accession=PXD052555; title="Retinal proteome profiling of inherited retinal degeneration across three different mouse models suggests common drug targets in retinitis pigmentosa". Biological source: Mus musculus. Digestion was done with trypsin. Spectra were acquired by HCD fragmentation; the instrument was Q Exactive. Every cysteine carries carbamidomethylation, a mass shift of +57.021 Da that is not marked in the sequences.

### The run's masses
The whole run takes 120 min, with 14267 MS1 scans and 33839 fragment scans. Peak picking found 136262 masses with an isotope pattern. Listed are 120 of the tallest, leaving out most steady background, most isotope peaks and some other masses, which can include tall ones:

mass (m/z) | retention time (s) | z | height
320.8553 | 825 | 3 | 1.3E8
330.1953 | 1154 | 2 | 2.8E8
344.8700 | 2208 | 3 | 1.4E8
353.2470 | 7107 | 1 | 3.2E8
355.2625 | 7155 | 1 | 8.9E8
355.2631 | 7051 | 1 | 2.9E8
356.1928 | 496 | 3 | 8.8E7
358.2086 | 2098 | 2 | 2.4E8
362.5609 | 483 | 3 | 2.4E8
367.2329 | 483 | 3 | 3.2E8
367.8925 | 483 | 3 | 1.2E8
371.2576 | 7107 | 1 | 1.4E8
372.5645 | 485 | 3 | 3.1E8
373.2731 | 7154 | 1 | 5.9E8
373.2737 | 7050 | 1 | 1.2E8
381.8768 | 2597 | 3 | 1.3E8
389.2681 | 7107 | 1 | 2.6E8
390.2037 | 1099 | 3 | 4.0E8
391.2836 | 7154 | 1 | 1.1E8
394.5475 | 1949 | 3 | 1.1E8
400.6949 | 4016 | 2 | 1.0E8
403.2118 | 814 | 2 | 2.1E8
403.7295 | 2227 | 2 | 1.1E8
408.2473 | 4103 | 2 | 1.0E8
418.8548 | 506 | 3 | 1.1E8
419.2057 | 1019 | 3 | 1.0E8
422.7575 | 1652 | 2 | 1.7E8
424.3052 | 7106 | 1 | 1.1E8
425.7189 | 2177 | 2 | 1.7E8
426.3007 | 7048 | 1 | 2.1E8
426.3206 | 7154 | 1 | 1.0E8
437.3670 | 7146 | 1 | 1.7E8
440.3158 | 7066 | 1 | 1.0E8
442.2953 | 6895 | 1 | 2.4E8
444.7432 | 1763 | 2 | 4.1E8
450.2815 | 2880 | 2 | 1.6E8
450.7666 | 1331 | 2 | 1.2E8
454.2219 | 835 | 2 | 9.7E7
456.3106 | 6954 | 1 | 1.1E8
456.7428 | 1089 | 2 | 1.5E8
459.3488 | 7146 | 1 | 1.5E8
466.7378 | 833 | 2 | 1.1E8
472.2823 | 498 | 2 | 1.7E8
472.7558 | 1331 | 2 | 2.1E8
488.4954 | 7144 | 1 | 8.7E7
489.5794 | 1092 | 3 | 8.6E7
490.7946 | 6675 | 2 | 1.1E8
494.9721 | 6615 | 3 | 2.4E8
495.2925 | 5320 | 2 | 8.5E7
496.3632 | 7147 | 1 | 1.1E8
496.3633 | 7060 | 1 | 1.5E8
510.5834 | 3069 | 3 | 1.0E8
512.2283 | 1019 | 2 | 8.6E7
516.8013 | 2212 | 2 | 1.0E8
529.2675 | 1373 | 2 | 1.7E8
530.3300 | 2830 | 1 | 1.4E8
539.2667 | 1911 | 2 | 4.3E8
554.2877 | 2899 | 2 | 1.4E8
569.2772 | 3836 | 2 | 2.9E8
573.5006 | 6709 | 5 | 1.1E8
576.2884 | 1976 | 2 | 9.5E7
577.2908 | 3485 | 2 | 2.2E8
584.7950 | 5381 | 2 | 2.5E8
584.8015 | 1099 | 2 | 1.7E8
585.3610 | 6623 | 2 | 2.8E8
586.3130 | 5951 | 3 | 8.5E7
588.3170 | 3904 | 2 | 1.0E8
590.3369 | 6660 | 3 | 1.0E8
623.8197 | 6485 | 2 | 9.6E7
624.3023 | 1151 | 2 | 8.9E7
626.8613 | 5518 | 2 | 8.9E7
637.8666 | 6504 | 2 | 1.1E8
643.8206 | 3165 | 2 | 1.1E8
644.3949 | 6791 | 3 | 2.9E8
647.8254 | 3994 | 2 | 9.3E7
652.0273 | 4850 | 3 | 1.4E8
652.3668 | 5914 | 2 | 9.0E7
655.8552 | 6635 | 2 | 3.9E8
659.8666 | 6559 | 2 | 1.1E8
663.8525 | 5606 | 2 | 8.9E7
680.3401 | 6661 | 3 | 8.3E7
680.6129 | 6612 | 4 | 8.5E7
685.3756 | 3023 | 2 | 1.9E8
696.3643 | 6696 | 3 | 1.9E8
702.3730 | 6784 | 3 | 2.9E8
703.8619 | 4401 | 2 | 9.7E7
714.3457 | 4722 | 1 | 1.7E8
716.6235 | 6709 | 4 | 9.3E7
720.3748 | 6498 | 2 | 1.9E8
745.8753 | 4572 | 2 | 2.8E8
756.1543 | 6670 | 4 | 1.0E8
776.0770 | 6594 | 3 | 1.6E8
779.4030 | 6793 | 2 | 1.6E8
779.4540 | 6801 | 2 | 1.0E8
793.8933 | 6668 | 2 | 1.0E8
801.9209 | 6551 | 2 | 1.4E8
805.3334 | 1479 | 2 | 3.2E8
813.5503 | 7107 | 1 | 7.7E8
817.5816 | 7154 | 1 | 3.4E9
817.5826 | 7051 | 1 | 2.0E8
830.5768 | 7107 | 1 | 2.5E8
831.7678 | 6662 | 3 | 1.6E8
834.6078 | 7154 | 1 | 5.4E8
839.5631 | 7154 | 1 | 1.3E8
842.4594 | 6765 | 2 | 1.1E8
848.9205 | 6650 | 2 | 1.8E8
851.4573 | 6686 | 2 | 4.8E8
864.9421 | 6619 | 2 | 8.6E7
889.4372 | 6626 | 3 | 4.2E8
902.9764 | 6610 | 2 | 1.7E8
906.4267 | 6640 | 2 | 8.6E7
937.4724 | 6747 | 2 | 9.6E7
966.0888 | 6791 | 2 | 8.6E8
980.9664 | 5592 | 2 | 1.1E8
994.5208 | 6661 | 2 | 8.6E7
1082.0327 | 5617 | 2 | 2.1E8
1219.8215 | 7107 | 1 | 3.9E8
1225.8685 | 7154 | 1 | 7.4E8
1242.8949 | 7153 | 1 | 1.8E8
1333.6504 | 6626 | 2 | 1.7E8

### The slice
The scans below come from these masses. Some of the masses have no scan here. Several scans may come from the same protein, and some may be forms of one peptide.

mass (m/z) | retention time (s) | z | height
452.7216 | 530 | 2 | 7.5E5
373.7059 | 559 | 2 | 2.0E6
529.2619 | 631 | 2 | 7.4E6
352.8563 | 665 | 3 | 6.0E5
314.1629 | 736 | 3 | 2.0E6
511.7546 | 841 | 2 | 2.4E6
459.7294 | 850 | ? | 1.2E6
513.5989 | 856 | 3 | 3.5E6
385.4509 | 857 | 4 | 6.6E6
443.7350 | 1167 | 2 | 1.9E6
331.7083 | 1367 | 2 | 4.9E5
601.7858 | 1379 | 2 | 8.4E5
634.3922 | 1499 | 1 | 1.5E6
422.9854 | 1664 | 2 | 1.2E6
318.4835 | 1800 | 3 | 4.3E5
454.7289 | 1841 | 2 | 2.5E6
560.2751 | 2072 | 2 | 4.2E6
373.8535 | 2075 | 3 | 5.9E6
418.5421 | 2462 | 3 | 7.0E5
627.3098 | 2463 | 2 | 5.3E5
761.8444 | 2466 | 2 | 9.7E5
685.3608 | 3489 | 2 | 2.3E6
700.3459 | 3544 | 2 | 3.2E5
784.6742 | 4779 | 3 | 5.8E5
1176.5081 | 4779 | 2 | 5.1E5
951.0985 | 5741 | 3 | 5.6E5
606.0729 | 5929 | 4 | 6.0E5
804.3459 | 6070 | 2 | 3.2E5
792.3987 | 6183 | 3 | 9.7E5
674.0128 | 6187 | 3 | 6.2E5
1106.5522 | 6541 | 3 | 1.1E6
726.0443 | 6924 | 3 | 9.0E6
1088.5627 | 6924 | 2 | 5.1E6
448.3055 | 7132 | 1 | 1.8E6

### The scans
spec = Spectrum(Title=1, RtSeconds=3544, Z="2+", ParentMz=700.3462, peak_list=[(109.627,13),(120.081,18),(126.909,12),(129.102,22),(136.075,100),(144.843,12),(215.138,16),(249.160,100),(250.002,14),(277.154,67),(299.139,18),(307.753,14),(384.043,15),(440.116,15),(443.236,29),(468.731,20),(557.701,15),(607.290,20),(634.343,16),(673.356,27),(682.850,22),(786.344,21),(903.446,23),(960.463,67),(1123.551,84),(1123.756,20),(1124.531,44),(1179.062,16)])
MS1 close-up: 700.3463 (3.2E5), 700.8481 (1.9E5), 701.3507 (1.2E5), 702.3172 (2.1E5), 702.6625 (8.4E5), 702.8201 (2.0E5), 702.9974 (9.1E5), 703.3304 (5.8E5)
Best hit: IYYGTEAQIGER (probable)
Assigned peaks:
a2	249.16
imm Y	136.08
y10	1123.55
b2	277.15
y9	960.46
y6	673.36
y8	903.45

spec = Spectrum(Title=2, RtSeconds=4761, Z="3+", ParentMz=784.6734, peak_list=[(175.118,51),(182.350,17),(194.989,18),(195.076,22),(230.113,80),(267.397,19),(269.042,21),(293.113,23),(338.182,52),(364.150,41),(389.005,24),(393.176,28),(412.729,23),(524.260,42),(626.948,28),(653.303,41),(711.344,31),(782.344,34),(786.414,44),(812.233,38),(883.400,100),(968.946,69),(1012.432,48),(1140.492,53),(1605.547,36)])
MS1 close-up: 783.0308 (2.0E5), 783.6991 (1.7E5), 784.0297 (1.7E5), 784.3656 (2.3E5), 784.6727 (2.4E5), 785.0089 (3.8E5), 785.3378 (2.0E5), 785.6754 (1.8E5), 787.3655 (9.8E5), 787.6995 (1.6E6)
Best hit: TQYEAVATSNM(ox)QETEEWYR (secure)
Assigned peaks:
y6	883.40
b2	230.11
y8	1140.49
y2	338.18
y1	175.12
y7	1012.43
y3	524.26
int YEA	364.15
y4	653.30
y5	782.34
b3	393.18
int YE	293.11

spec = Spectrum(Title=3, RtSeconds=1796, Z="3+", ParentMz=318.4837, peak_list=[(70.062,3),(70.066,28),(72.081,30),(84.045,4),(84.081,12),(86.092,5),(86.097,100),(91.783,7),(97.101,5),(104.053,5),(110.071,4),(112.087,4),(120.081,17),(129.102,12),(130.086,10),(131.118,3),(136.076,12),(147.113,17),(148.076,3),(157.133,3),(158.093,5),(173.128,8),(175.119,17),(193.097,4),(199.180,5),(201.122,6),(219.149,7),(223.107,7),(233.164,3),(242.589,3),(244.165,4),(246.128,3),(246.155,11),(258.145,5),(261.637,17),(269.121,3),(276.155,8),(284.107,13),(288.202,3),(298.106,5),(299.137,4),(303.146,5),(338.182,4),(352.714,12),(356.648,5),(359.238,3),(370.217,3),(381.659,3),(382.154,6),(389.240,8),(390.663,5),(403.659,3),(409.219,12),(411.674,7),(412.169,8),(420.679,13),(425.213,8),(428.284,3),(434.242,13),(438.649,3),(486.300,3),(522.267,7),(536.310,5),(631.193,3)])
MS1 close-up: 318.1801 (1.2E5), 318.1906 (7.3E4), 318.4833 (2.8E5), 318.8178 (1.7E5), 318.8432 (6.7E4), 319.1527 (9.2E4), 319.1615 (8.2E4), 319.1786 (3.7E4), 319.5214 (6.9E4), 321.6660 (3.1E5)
Best hit: LQDAEIAR with a calcium ion in place of two protons (+37.947 Da) (unlocalised) (probable)
Assigned peaks:
imm L/I	86.10
y1	175.12
y7^2+	420.68
y2	246.16
y7-NH3^2+	412.17
y7-H2O^2+	411.67
y6^2+	356.65
y1-NH3	158.09
y5^2+	299.14
imm R-NH3	112.09
imm Q-NH3	84.05
y3	359.24

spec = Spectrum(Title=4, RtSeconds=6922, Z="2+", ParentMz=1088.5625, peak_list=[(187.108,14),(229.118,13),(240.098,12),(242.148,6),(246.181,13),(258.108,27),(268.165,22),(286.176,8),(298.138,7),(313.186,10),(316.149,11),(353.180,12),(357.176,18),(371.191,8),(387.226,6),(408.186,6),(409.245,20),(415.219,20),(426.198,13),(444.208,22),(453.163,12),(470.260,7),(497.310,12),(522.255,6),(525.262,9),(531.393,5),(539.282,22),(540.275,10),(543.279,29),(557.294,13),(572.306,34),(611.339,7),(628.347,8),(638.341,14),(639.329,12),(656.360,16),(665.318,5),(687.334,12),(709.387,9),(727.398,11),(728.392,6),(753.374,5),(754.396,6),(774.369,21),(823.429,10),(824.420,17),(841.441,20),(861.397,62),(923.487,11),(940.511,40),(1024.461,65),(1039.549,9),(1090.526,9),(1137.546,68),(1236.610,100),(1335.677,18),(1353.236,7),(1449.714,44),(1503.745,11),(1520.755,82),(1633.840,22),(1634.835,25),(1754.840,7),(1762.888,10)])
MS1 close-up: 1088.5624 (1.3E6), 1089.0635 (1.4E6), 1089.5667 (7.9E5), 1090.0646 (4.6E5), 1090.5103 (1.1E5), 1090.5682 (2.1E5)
Best hit: VSVEQIANVVLYSSDYYVK (secure)
Assigned peaks:
y10	1236.61
y13	1520.76
y9	1137.55
y8	1024.46
y7	861.40
y12	1449.71
b9	940.51
y4	572.31
b5	543.28
int EQ	258.11
y14 isotope	1634.84
y14	1633.84
b3-H2O	268.17
int SVEQ	444.21
y6	774.37
b8	841.44
b4	415.22
y3	409.25
int VEQ	357.18
y11	1335.68
b8-NH3	824.42
b6	656.36
b2	187.11
int VE	229.12
y2	246.18
y5	687.33
b6-NH3	639.33
int EQ-H2O	240.10
int YSSD	453.16
int EQI-H2O	353.18
int SVE	316.15
b7	727.40
b9-NH3	923.49
y13-NH3	1503.75
int QIA	313.19
b8-H2O	823.43
b5-H2O	525.26
b7-H2O	709.39
int EQI	371.19
b3	286.18
int SVE-H2O	298.14
int VEQI	470.26
int QI	242.15
a4	387.23

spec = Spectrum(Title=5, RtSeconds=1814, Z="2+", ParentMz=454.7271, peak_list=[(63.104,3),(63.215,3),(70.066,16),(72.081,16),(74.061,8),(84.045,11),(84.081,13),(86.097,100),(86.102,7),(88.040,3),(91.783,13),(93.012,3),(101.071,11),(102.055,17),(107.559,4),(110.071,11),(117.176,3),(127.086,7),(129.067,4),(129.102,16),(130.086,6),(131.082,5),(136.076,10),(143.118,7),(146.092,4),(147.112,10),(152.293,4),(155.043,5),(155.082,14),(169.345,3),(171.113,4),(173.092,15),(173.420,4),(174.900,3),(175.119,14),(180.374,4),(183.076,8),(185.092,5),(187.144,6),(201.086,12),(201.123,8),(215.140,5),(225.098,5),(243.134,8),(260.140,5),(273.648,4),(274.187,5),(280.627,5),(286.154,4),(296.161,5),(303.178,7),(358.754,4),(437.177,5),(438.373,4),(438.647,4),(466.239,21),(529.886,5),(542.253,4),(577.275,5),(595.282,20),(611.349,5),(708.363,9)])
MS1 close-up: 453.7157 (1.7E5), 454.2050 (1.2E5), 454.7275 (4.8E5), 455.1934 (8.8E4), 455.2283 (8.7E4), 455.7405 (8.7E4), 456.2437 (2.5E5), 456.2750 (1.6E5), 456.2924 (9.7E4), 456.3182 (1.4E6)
Best hit: EALEYQR (secure)
Assigned peaks:
imm L/I	86.10
y3	466.24
y4	595.28
a1	102.06
a2	173.09
y1	175.12
b2	201.09
imm Q	101.07
imm E-H2O	84.05
imm Y	136.08
y5	708.36
b2-H2O	183.08
int LE	243.13
y2	303.18
int LE-CO	215.14
y4-H2O	577.28
b3-H2O	296.16
y2-NH3	286.15

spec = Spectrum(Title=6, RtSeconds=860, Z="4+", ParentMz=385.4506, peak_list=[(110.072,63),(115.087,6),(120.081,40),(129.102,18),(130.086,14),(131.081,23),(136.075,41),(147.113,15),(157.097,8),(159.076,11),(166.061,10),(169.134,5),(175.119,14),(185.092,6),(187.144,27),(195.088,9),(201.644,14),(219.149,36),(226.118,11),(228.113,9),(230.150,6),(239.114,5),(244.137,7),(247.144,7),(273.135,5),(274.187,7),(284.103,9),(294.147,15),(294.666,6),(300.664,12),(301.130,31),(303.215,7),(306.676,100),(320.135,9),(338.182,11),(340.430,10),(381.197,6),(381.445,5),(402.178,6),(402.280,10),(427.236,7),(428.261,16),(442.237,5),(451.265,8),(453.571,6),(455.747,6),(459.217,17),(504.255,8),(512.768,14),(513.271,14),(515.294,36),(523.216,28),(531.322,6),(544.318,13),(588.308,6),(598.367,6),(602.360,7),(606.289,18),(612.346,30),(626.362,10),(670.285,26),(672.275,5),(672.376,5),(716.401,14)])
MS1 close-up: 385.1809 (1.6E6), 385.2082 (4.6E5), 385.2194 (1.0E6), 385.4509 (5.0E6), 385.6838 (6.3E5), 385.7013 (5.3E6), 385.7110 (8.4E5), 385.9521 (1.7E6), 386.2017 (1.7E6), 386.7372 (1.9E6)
Best hit: YHTINGHNAEVRK (secure)
Assigned peaks:
imm H	110.07
imm Y	136.08
b2	301.13
y1-H2O	129.10
y1	147.11
y3^2+	201.64
y9^2+ isotope	513.27
y9^2+	512.77
y6	716.40
y1-NH3	130.09
y3	402.28
y9-NH3^2+	504.26
y5	602.36
y7^2+	427.24
y2	303.22
y4	531.32
y8^2+	455.75
b3	402.18
precursor-NH3^4+	381.20
a2	273.14
precursor-NH3^4+ isotope	381.45

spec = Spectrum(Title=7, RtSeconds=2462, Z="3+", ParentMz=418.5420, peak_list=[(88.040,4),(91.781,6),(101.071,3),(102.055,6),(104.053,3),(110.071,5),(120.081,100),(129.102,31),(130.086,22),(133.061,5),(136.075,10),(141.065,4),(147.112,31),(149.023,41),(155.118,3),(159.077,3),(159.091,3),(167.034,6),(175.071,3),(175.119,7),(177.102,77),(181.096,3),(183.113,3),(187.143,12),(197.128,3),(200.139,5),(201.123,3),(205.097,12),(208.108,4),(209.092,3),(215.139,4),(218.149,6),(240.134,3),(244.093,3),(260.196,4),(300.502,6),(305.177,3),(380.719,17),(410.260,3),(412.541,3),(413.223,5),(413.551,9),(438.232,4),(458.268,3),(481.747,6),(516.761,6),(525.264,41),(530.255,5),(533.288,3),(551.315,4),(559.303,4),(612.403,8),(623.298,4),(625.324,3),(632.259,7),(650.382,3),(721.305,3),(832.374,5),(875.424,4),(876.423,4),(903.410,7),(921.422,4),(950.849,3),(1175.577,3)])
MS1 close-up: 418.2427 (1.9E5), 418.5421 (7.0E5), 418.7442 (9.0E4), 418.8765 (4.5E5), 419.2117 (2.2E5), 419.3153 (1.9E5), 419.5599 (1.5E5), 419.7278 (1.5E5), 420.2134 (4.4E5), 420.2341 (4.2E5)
Best hit: GFSSDARDLSAK (secure)
Assigned peaks:
imm F	120.08
a2	177.10
y10^2+	525.26
y1	147.11
y1-H2O	129.10
y1-NH3	130.09
y7^2+	380.72
b2	205.10
y2	218.15
y9^2+	481.75
y2-H2O	200.14
int SA-H2O	141.07
imm D	88.04
y8^2+	438.23
y2-NH3	201.12
int SA	159.08
precursor-H2O^3+	412.54
int SS	175.07
y5	533.29

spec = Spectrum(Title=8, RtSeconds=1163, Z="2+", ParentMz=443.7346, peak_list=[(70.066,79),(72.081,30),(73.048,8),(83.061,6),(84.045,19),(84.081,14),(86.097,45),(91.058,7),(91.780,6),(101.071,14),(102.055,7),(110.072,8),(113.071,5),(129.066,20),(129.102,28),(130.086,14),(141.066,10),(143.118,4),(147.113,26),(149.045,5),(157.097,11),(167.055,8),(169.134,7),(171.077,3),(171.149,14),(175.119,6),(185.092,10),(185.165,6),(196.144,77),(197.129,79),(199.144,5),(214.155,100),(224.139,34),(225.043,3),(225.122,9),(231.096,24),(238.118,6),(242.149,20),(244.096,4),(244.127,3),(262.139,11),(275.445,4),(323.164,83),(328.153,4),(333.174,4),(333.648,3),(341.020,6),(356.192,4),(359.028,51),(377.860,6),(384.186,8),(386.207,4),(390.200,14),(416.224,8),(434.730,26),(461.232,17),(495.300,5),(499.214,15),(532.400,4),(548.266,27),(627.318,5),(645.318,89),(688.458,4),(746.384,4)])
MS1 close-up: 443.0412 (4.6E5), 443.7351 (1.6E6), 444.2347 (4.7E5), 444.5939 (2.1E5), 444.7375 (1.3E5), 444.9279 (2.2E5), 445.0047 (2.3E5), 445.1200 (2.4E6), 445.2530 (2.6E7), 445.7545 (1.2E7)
Best hit: QLPSAGADK (secure)
Assigned peaks:
a2	214.16
y7	645.32
y7^2+	323.16
imm P	70.07
imm L/I	86.10
b2-H2O	224.14
y1-H2O	129.10
y6	548.27
precursor-H2O^2+	434.73
y1	147.11
b2	242.15
int AG	129.07
imm Q-NH3	84.05
y5	461.23
int PSAGAD	499.21
imm K-NH3	84.08
a1	101.07
y4	390.20
y1-NH3	130.09
y2	262.14
int PS-CO	157.10
int PS	185.09
b2-NH3	225.12
int PSAGA	384.19
y3	333.17
y2-H2O	244.13

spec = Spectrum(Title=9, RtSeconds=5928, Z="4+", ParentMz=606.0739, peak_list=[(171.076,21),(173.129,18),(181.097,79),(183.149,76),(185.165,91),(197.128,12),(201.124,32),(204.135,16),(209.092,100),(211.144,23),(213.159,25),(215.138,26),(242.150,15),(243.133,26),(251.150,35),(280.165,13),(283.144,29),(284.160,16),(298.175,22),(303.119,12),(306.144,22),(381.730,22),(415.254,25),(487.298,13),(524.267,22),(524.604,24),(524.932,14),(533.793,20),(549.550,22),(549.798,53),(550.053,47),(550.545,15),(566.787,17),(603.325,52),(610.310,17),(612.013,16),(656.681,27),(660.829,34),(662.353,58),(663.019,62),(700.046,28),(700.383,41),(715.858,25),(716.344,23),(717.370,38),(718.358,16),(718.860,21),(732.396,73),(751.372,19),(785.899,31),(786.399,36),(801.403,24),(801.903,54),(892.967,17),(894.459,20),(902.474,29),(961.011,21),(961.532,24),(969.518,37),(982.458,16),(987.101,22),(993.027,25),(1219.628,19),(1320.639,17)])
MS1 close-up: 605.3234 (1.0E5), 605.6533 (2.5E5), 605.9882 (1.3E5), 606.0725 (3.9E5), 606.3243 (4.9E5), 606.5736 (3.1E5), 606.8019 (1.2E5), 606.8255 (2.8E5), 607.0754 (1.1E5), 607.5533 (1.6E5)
Best hit: EPPLSLTIHLTSPVVREEM(ox)EK (secure)
Assigned peaks:
b2-H2O	209.09
y19^3+	732.40
y17^3+	662.35
y19^4+ isotope	549.80
y19^4+ 2nd isotope	550.05
y18^3+ isotope	700.38
y12^2+	717.37
y13^2+ isotope	786.40
y11^2+	660.83
y13^2+	785.90
y18^3+	700.05
y17^2+	993.03
int LSLT	415.25
int PLS	298.18
y19^4+	549.55
b5	524.27
b3-H2O	306.14
y10^2+	610.31
y11	1320.64
y15^2+	892.97
y9^2+	566.79
int SPV	284.16
int PLS-H2O	280.17

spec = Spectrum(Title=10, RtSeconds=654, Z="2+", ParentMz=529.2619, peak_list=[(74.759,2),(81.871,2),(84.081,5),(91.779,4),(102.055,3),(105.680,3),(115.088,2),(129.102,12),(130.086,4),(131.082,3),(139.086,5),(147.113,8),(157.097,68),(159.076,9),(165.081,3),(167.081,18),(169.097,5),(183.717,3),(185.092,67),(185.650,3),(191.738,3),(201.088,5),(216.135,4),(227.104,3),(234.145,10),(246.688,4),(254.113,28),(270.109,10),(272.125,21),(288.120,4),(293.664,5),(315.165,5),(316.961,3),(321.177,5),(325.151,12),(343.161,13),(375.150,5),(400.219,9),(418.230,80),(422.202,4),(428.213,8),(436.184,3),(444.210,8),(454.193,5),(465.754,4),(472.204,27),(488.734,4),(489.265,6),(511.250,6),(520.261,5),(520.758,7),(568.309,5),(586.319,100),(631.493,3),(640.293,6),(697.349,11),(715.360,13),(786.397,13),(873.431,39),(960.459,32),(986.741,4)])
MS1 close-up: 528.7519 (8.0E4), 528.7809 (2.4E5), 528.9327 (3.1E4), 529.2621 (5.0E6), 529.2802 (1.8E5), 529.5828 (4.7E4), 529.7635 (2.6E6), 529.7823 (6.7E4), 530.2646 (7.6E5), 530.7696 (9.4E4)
Best hit: PSSAEPAPSSK (secure)
Assigned peaks:
y6	586.32
y4	418.23
a2	157.10
b2	185.09
y9	873.43
y10	960.46
b3-H2O	254.11
b5	472.20
b3	272.13
b2-H2O	167.08
b4	343.16
y8	786.40
y7	715.36
b4-H2O	325.15
y1-H2O	129.10
y7-H2O	697.35
int SAE-H2O	270.11
y2	234.15
y4-H2O	400.22
int SA	159.08
y9-H2O^2+	428.21
y1	147.11
a5	444.21
b7	640.29
y5	489.27
y6-H2O	568.31
precursor-H2O^2+	520.26
int PA	169.10
imm K-NH3	84.08
a4	315.17
y6^2+	293.66
y3	321.18
b5-H2O	454.19
int SSAE	375.15
int AE	201.09
y1-NH3	130.09
y2-H2O	216.14
int SAE	288.12
int SA-CO	131.08
imm E	102.06
int EP	227.10

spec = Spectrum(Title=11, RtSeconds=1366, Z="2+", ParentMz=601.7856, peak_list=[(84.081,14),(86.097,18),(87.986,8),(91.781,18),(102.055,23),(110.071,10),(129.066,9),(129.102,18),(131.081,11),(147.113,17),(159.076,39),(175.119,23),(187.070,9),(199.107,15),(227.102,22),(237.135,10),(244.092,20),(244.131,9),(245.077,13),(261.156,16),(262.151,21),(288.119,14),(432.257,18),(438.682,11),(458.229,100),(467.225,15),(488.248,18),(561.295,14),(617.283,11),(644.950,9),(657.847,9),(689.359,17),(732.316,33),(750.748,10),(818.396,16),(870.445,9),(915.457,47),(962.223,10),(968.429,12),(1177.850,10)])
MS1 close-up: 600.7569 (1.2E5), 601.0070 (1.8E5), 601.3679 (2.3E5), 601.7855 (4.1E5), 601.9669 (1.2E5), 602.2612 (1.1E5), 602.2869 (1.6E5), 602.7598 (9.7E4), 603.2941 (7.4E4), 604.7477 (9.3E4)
Best hit: TGEPEQEAVSR (secure)
Assigned peaks:
y8^2+	458.23
y8	915.46
b2	159.08
imm E	102.06
y1	175.12
int EP	227.10
y2	262.15
y4	432.26
y6	689.36
y7	818.40
int EP-CO	199.11
b3	288.12
y5	561.30
a2	131.08
int GE	187.07

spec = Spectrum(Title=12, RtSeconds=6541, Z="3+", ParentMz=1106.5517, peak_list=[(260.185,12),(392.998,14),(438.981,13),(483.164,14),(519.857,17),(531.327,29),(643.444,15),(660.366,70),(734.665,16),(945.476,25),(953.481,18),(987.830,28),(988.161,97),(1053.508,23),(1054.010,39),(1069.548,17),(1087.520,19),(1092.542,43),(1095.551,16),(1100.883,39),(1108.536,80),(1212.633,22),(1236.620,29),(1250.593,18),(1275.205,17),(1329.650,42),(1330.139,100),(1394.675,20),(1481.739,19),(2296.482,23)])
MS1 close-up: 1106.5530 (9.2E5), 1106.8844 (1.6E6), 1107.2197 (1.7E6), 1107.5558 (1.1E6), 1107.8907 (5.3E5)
Best hit: LQDETNLRLEAENNLAAYRQEADEATLAR (uncertain)
Assigned peaks:
y6	660.37
b23^2+	1329.65
y19^2+ isotope	1054.01
precursor-NH3^3+	1100.88
b21^2+	1236.62
y5	531.33
y26^3+	987.83
y19^2+	1053.51
b10	1212.63
y17^2+	953.48

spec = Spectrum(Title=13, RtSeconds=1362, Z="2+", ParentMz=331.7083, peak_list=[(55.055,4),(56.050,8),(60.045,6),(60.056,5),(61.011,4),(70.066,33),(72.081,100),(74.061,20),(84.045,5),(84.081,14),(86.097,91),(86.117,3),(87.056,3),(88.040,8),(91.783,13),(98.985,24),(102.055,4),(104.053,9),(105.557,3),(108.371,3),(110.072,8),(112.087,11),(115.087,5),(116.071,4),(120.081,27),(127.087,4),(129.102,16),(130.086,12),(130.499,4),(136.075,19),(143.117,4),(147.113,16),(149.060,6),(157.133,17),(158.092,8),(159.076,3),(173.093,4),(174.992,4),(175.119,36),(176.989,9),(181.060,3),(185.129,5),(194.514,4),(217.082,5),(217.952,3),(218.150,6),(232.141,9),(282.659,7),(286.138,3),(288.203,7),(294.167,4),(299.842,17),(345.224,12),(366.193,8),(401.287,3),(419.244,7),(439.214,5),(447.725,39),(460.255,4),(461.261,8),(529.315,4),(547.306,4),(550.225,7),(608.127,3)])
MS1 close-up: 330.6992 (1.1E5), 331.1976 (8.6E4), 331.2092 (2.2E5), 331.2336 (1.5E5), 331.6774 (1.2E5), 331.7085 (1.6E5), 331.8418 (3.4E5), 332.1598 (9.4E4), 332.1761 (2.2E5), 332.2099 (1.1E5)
Best hit: unidentified

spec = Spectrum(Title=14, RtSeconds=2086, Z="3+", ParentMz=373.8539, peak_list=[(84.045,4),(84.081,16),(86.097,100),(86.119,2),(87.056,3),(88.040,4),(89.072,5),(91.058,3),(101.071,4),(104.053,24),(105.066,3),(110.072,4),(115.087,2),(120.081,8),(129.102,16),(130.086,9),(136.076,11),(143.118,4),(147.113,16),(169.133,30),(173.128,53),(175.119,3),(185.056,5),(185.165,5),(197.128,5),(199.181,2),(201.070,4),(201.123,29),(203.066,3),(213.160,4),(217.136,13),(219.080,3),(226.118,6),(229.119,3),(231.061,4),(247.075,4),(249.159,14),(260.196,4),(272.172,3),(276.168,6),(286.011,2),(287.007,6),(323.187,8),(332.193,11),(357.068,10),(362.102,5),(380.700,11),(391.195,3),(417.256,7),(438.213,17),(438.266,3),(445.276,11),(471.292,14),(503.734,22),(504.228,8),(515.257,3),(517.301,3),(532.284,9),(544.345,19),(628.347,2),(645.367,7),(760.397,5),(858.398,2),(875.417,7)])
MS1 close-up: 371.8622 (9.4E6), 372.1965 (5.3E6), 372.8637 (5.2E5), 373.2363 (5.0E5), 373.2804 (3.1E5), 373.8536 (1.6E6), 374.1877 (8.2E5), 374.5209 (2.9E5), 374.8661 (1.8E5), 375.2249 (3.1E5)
Best hit: LMDDLDRNK (secure)
Assigned peaks:
imm L/I	86.10
int DL-CO	201.12
imm M	104.05
y8^2+	503.73
y7^2+	438.21
imm K-NH3	84.08
y1	147.11
y1-H2O	129.10
a2	217.14
y6^2+	380.70
y4	532.28
y1-NH3	130.09
y5^2+	323.19
y5	645.37
y7	875.42
y3	417.26
y6	760.40
int MDD	362.10
int DD	231.06
int MD	247.08
imm D	88.04
y4-NH3	515.26
int MD-CO	219.08
imm N	87.06
int DL	229.12
int DD-CO	203.07
y7-NH3	858.40

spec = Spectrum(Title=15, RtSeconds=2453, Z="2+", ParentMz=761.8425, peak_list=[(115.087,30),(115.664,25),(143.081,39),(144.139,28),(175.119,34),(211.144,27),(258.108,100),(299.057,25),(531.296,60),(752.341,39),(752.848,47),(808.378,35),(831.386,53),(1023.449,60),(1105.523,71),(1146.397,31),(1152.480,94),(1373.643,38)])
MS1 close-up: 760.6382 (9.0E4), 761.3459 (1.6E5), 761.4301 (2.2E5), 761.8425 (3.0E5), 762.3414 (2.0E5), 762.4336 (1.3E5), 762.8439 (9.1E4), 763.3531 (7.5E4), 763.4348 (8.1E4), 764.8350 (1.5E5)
Best hit: AADLEDTTEEETAK (probable)
Assigned peaks:
b3	258.11
y10	1152.48
y9	1023.45
precursor-H2O^2+	752.85
b2	143.08
a2	115.09

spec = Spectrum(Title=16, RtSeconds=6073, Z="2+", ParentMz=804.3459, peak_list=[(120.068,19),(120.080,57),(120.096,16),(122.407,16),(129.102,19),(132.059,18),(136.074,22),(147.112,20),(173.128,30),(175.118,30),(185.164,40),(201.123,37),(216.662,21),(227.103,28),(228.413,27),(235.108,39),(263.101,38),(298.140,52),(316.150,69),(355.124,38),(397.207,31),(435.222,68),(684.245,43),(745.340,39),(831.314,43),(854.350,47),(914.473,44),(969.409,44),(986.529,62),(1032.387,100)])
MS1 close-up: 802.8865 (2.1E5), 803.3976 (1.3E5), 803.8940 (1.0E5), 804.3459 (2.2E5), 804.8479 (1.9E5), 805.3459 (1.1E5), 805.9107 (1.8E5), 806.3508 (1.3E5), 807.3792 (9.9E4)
Best hit: ISDFLNSFDM(ox)SCR (secure)
Assigned peaks:
y8	1032.39
b3	316.15
imm F	120.08
b3-H2O	298.14
y7-CH4SO	854.35
y5	684.25
y6	831.31
b2	201.12
a2	173.13
y1	175.12

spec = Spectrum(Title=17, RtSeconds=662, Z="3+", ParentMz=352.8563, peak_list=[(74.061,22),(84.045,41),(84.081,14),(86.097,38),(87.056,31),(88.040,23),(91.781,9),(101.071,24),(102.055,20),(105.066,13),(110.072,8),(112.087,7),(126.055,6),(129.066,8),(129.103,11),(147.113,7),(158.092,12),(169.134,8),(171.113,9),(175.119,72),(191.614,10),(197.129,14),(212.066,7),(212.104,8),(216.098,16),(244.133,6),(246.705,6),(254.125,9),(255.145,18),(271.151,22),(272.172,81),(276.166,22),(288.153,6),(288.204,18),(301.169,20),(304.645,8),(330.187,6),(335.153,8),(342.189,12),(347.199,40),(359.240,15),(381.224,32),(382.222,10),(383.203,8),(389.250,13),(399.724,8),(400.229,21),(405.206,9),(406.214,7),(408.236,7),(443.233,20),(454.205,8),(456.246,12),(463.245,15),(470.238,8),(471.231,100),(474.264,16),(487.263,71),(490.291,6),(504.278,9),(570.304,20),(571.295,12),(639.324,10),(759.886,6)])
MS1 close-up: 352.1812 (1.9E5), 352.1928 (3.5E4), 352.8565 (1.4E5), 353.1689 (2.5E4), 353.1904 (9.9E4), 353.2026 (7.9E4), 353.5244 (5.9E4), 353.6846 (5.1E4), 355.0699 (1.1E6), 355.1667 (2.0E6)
Best hit: NRAEVSQPR (secure)
Assigned peaks:
b4	471.23
y2	272.17
y1	175.12
y4	487.26
imm E-H2O	84.05
a1	87.06
imm Q	101.07
b2	271.15
y3	400.23
b5	570.30
a4	443.23
imm E	102.06
y2-NH3	255.15
int SQ	216.10
y8-NH3^2+	463.25
y1-NH3	158.09
b3	342.19
b6-H2O	639.32
y3-H2O	382.22
b2-NH3	254.13
y4-NH3	470.24
y3-NH3	383.20
b4-NH3	454.21
imm R-NH3	112.09
y4^2+	244.13

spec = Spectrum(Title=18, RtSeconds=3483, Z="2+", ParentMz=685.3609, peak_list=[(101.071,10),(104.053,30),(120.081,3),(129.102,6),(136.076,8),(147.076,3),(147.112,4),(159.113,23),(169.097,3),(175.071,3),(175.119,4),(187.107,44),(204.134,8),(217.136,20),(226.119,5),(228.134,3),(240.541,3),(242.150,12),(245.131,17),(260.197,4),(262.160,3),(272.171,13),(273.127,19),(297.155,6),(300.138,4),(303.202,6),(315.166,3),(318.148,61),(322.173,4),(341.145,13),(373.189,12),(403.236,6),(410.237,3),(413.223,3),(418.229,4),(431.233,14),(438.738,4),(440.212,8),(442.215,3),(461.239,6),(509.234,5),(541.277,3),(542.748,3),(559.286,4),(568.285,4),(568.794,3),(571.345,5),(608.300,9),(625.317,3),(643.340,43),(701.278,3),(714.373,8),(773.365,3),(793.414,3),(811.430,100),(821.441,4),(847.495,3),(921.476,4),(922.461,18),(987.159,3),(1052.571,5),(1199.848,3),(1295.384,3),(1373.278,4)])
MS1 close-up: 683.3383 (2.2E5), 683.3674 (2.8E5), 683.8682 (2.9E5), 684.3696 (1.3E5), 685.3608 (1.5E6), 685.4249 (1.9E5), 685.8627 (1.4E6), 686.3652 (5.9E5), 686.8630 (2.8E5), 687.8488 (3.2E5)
Best hit: SVMLQPAPQDVGK (secure)
Assigned peaks:
y8	811.43
b3	318.15
b2	187.11
y6	643.34
imm M	104.05
a2	159.11
int ML-CO	217.14
y9-NH3	922.46
int ML	245.13
b4	431.23
int PQD	341.15
int MLQ	373.19
int LQ	242.15
imm Q	101.07
int PAPQDV	608.30
y7	714.37
int PQDV	440.21
y2	204.13
y3	303.20
y9-H2O^2+	461.24
a4	403.24
int QPA	297.16
y1-H2O	129.10
y10	1052.57
int PAPQD	509.23
int QP	226.12
y4	418.23
b3-H2O	300.14
y9-H2O	921.48
y6^2+	322.17
y1	147.11
b5	559.29
b5-H2O	541.28
y8-H2O	793.41
int LQPA	410.24
b2-H2O	169.10
b4-H2O	413.22

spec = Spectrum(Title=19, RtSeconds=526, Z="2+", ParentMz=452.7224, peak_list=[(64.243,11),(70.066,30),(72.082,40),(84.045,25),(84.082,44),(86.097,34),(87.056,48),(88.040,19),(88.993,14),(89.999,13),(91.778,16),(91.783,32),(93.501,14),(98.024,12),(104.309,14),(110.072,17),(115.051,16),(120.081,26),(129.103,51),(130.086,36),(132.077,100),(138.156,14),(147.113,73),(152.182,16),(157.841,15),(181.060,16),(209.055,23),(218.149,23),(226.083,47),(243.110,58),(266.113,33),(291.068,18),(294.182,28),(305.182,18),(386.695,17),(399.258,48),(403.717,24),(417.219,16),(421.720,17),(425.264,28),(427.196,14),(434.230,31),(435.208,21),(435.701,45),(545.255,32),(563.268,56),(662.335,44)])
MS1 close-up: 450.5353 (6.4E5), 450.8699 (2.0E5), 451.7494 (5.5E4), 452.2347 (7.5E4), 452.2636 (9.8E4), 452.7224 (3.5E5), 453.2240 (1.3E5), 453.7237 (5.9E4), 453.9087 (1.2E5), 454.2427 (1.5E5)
Best hit: NQVEESAK (secure)
Assigned peaks:
y1	147.11
b2	243.11
y5	563.27
y1-H2O	129.10
a1	87.06
b2-NH3	226.08
imm K-NH3	84.08
y6	662.34
imm V	72.08
y1-NH3	130.09
y5-H2O	545.26
y4	434.23
imm E-H2O	84.05
y2	218.15
y3	305.18
y7-H2O^2+	386.70

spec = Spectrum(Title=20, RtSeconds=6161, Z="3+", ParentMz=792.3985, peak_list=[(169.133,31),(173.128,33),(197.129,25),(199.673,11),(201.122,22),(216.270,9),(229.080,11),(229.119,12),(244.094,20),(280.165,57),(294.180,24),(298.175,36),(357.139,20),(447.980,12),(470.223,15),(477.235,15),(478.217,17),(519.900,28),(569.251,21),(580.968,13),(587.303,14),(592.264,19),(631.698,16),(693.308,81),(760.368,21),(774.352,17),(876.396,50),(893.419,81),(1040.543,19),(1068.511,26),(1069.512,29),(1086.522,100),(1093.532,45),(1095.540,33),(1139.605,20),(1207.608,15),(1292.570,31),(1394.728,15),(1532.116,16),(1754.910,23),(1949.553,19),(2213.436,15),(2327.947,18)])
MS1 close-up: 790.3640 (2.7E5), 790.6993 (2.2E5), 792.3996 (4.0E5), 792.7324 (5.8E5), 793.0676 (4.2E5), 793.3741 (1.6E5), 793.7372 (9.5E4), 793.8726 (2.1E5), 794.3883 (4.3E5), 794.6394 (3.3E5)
Best hit: EIYFHGEPIPVTVTVTN(deam)NTDK (uncertain); or EIYFHGEPIPVTVTVTNN(deam)TDK (outside chance)
The peaks do not settle the modification site.
Assigned peaks (top candidate):
b9	1086.52
y6	693.31
y8	893.42
int PVT-H2O	280.17
b7	876.40
y10	1093.53
int PVT	298.18
b9-H2O isotope	1069.51
b9-H2O	1068.51
y5	592.26
y7-H2O	774.35
b8-H2O^2+	478.22
y4	477.24

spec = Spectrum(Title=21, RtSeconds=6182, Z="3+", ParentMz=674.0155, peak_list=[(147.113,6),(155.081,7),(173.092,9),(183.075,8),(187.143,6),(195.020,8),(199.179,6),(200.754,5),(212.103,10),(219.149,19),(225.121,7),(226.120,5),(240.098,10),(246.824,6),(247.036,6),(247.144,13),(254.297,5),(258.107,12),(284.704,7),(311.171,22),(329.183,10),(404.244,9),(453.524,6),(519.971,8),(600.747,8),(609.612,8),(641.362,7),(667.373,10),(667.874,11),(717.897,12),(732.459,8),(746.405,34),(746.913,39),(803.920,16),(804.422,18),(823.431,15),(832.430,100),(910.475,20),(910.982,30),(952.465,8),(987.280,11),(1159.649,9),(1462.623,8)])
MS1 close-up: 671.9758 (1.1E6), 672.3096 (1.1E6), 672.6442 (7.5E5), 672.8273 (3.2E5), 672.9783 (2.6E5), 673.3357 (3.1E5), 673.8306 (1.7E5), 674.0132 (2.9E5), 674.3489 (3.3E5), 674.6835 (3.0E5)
Best hit: EAGVGN(deam)GTSAPVRLPFSGFR (probable)
Assigned peaks:
y16^2+	832.43
y14^2+ isotope	746.91
y14^2+	746.41
y18^2+ isotope	910.98
y18^2+	910.48
y15^2+ isotope	804.42
y15^2+	803.92
y13^2+	717.90
b3	258.11
y12^2+ isotope	667.87
b3-H2O	240.10
y12^2+	667.37
a2	173.09
b2-H2O	183.08

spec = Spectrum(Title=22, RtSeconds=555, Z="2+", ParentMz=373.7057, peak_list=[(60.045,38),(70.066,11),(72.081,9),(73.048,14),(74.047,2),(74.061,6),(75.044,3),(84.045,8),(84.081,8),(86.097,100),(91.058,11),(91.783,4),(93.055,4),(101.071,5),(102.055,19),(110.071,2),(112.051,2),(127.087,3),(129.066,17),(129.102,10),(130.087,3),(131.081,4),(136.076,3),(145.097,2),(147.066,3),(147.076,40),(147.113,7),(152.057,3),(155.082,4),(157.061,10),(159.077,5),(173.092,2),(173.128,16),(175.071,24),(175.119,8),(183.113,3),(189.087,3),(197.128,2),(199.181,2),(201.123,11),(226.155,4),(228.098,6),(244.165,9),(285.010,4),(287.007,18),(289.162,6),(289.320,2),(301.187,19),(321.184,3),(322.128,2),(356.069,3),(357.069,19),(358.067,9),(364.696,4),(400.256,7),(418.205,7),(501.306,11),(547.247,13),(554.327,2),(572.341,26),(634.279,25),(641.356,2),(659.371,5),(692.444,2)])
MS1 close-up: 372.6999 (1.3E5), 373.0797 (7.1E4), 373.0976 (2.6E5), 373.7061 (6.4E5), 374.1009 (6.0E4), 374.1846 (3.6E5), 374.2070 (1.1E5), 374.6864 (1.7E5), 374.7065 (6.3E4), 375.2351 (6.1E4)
Best hit: SSATVGPK (secure)
Assigned peaks:
a2	147.08
a1	60.05
y6	572.34
b2	175.07
y3	301.19
y5	501.31
imm P	70.07
y1-H2O	129.10
b2-H2O	157.06
y2	244.17
imm V	72.08
imm K-NH3	84.08
y4	400.26
y1	147.11
b3-H2O	228.10
imm T	74.06
y7	659.37
precursor-H2O^2+	364.70
y2-H2O	226.16
y1-NH3	130.09
y7-H2O^2+	321.18
y7-H2O	641.36
y6-H2O	554.33

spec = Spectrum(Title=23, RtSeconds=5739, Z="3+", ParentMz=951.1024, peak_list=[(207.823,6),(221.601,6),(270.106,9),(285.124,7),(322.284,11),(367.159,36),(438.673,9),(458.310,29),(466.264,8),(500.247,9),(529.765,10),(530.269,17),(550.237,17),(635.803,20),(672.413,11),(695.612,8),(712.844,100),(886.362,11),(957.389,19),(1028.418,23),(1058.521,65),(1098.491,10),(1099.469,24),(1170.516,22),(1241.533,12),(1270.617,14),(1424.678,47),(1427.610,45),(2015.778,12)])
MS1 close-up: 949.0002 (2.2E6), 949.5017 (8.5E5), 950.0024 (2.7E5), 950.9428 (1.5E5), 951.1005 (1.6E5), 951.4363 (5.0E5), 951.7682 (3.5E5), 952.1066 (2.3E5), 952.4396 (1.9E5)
Best hit: FVDEHEEAAAAAGEPGPDPCEVDGLLR (probable)
Assigned peaks:
y13^2+	712.84
y9	1058.52
y13	1424.68
b14	1427.61
int PGPD	367.16
y4	458.31
b10	1099.47
b9	1028.42
b11	1170.52
y11^2+	635.80
b8	957.39
b10^2+	550.24
y11	1270.62
b12	1241.53
y6	672.41
b7	886.36
y9^2+	529.77
int GPD	270.11

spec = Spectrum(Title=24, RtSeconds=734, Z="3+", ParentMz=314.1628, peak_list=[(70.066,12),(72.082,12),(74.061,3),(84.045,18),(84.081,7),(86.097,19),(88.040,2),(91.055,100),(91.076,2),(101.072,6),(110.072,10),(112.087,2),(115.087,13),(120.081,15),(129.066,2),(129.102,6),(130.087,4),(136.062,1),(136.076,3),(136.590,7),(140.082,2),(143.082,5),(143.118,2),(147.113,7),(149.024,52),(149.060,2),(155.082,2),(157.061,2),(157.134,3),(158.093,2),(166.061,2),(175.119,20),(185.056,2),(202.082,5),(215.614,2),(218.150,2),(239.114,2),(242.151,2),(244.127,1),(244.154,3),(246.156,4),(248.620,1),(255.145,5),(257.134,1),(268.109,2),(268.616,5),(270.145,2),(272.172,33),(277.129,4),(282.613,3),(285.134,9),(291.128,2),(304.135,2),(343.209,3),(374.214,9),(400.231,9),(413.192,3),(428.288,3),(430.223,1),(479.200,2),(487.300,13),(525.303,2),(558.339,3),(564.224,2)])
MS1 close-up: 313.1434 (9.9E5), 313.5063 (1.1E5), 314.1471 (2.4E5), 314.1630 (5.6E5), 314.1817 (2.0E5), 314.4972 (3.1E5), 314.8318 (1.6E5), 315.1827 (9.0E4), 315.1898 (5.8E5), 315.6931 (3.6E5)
Best hit: FHQQGAPR (secure)
Assigned peaks:
y2	272.17
y1	175.12
imm Q-NH3	84.05
imm F	120.08
imm P	70.07
imm H	110.07
y4	400.23
b2	285.13
y2^2+	136.59
imm Q	101.07
y2-NH3	255.15
y3	343.21
b3	413.19
imm R-NH3	112.09
b5-NH3^2+	291.13
y1-NH3	158.09

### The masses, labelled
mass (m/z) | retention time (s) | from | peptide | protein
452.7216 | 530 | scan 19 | NQVEESAK | Slmap
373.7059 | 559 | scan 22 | SSATVGPK | H2ax
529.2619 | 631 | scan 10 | PSSAEPAPSSK | Basp1
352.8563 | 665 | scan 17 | NRAEVSQPR | Uba1
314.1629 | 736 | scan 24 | FHQQGAPR | Lmnb1
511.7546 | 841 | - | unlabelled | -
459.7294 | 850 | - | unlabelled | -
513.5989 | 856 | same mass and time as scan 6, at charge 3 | YHTINGHNAEVRK | Hnrnpa2b1
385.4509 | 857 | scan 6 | YHTINGHNAEVRK | Hnrnpa2b1
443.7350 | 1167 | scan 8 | QLPSAGADK | Ensa
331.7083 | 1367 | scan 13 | unlabelled | -
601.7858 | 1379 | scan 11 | TGEPEQEAVSR | Dbnl
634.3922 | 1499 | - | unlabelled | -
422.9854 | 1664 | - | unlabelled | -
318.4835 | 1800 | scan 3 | LQDAEIAR with a calcium ion in place of two protons (+37.947 Da) (unlocalised) | S100a6
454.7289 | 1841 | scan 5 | EALEYQR | Smarcc2
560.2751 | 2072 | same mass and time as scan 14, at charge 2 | LMDDLDRNK | S100a6
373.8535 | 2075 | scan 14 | LMDDLDRNK | S100a6
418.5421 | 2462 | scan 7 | GFSSDARDLSAK | Pvalb
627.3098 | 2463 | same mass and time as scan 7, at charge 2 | GFSSDARDLSAK | Pvalb
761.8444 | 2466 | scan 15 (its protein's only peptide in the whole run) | AADLEDTTEEETAK | Srpk2 (rests on one peptide)
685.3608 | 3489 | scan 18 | SVMLQPAPQDVGK | Sag
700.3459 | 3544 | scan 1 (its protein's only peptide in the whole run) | IYYGTEAQIGER | Tgm1 (rests on one peptide)
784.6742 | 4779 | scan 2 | TQYEAVATSNM(ox)QETEEWYR | Gfap
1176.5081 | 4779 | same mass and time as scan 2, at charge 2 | TQYEAVATSNM(ox)QETEEWYR | Gfap
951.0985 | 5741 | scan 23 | FVDEHEEAAAAAGEPGPDPCEVDGLLR | Arpc5l
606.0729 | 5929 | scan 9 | EPPLSLTIHLTSPVVREEM(ox)EK | Ilf3
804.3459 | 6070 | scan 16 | ISDFLNSFDM(ox)SCR | Brk1
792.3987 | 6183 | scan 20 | EIYFHGEPIPVTVTVTN(deam)NTDK (site uncertain) | Sag
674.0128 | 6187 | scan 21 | EAGVGN(deam)GTSAPVRLPFSGFR | Dcps
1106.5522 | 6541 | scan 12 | LQDETNLRLEAENNLAAYRQEADEATLAR (uncertain) | Gfap, if the peptide is right
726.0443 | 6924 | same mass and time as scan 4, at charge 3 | VSVEQIANVVLYSSDYYVK | Sag
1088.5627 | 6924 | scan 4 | VSVEQIANVVLYSSDYYVK | Sag
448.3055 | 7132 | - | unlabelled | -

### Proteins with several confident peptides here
- Scans 3 and 14: 2 peptides of Protein S100-A6 (S100a6, P14069). These scans cover residues 48-64 of its 89 residues.
- Scans 4, 18 and 20: 3 peptides of S-arrestin (Sag, P20443). These scans cover residues 130-142, 213-233 and 240-258 of its 403 residues.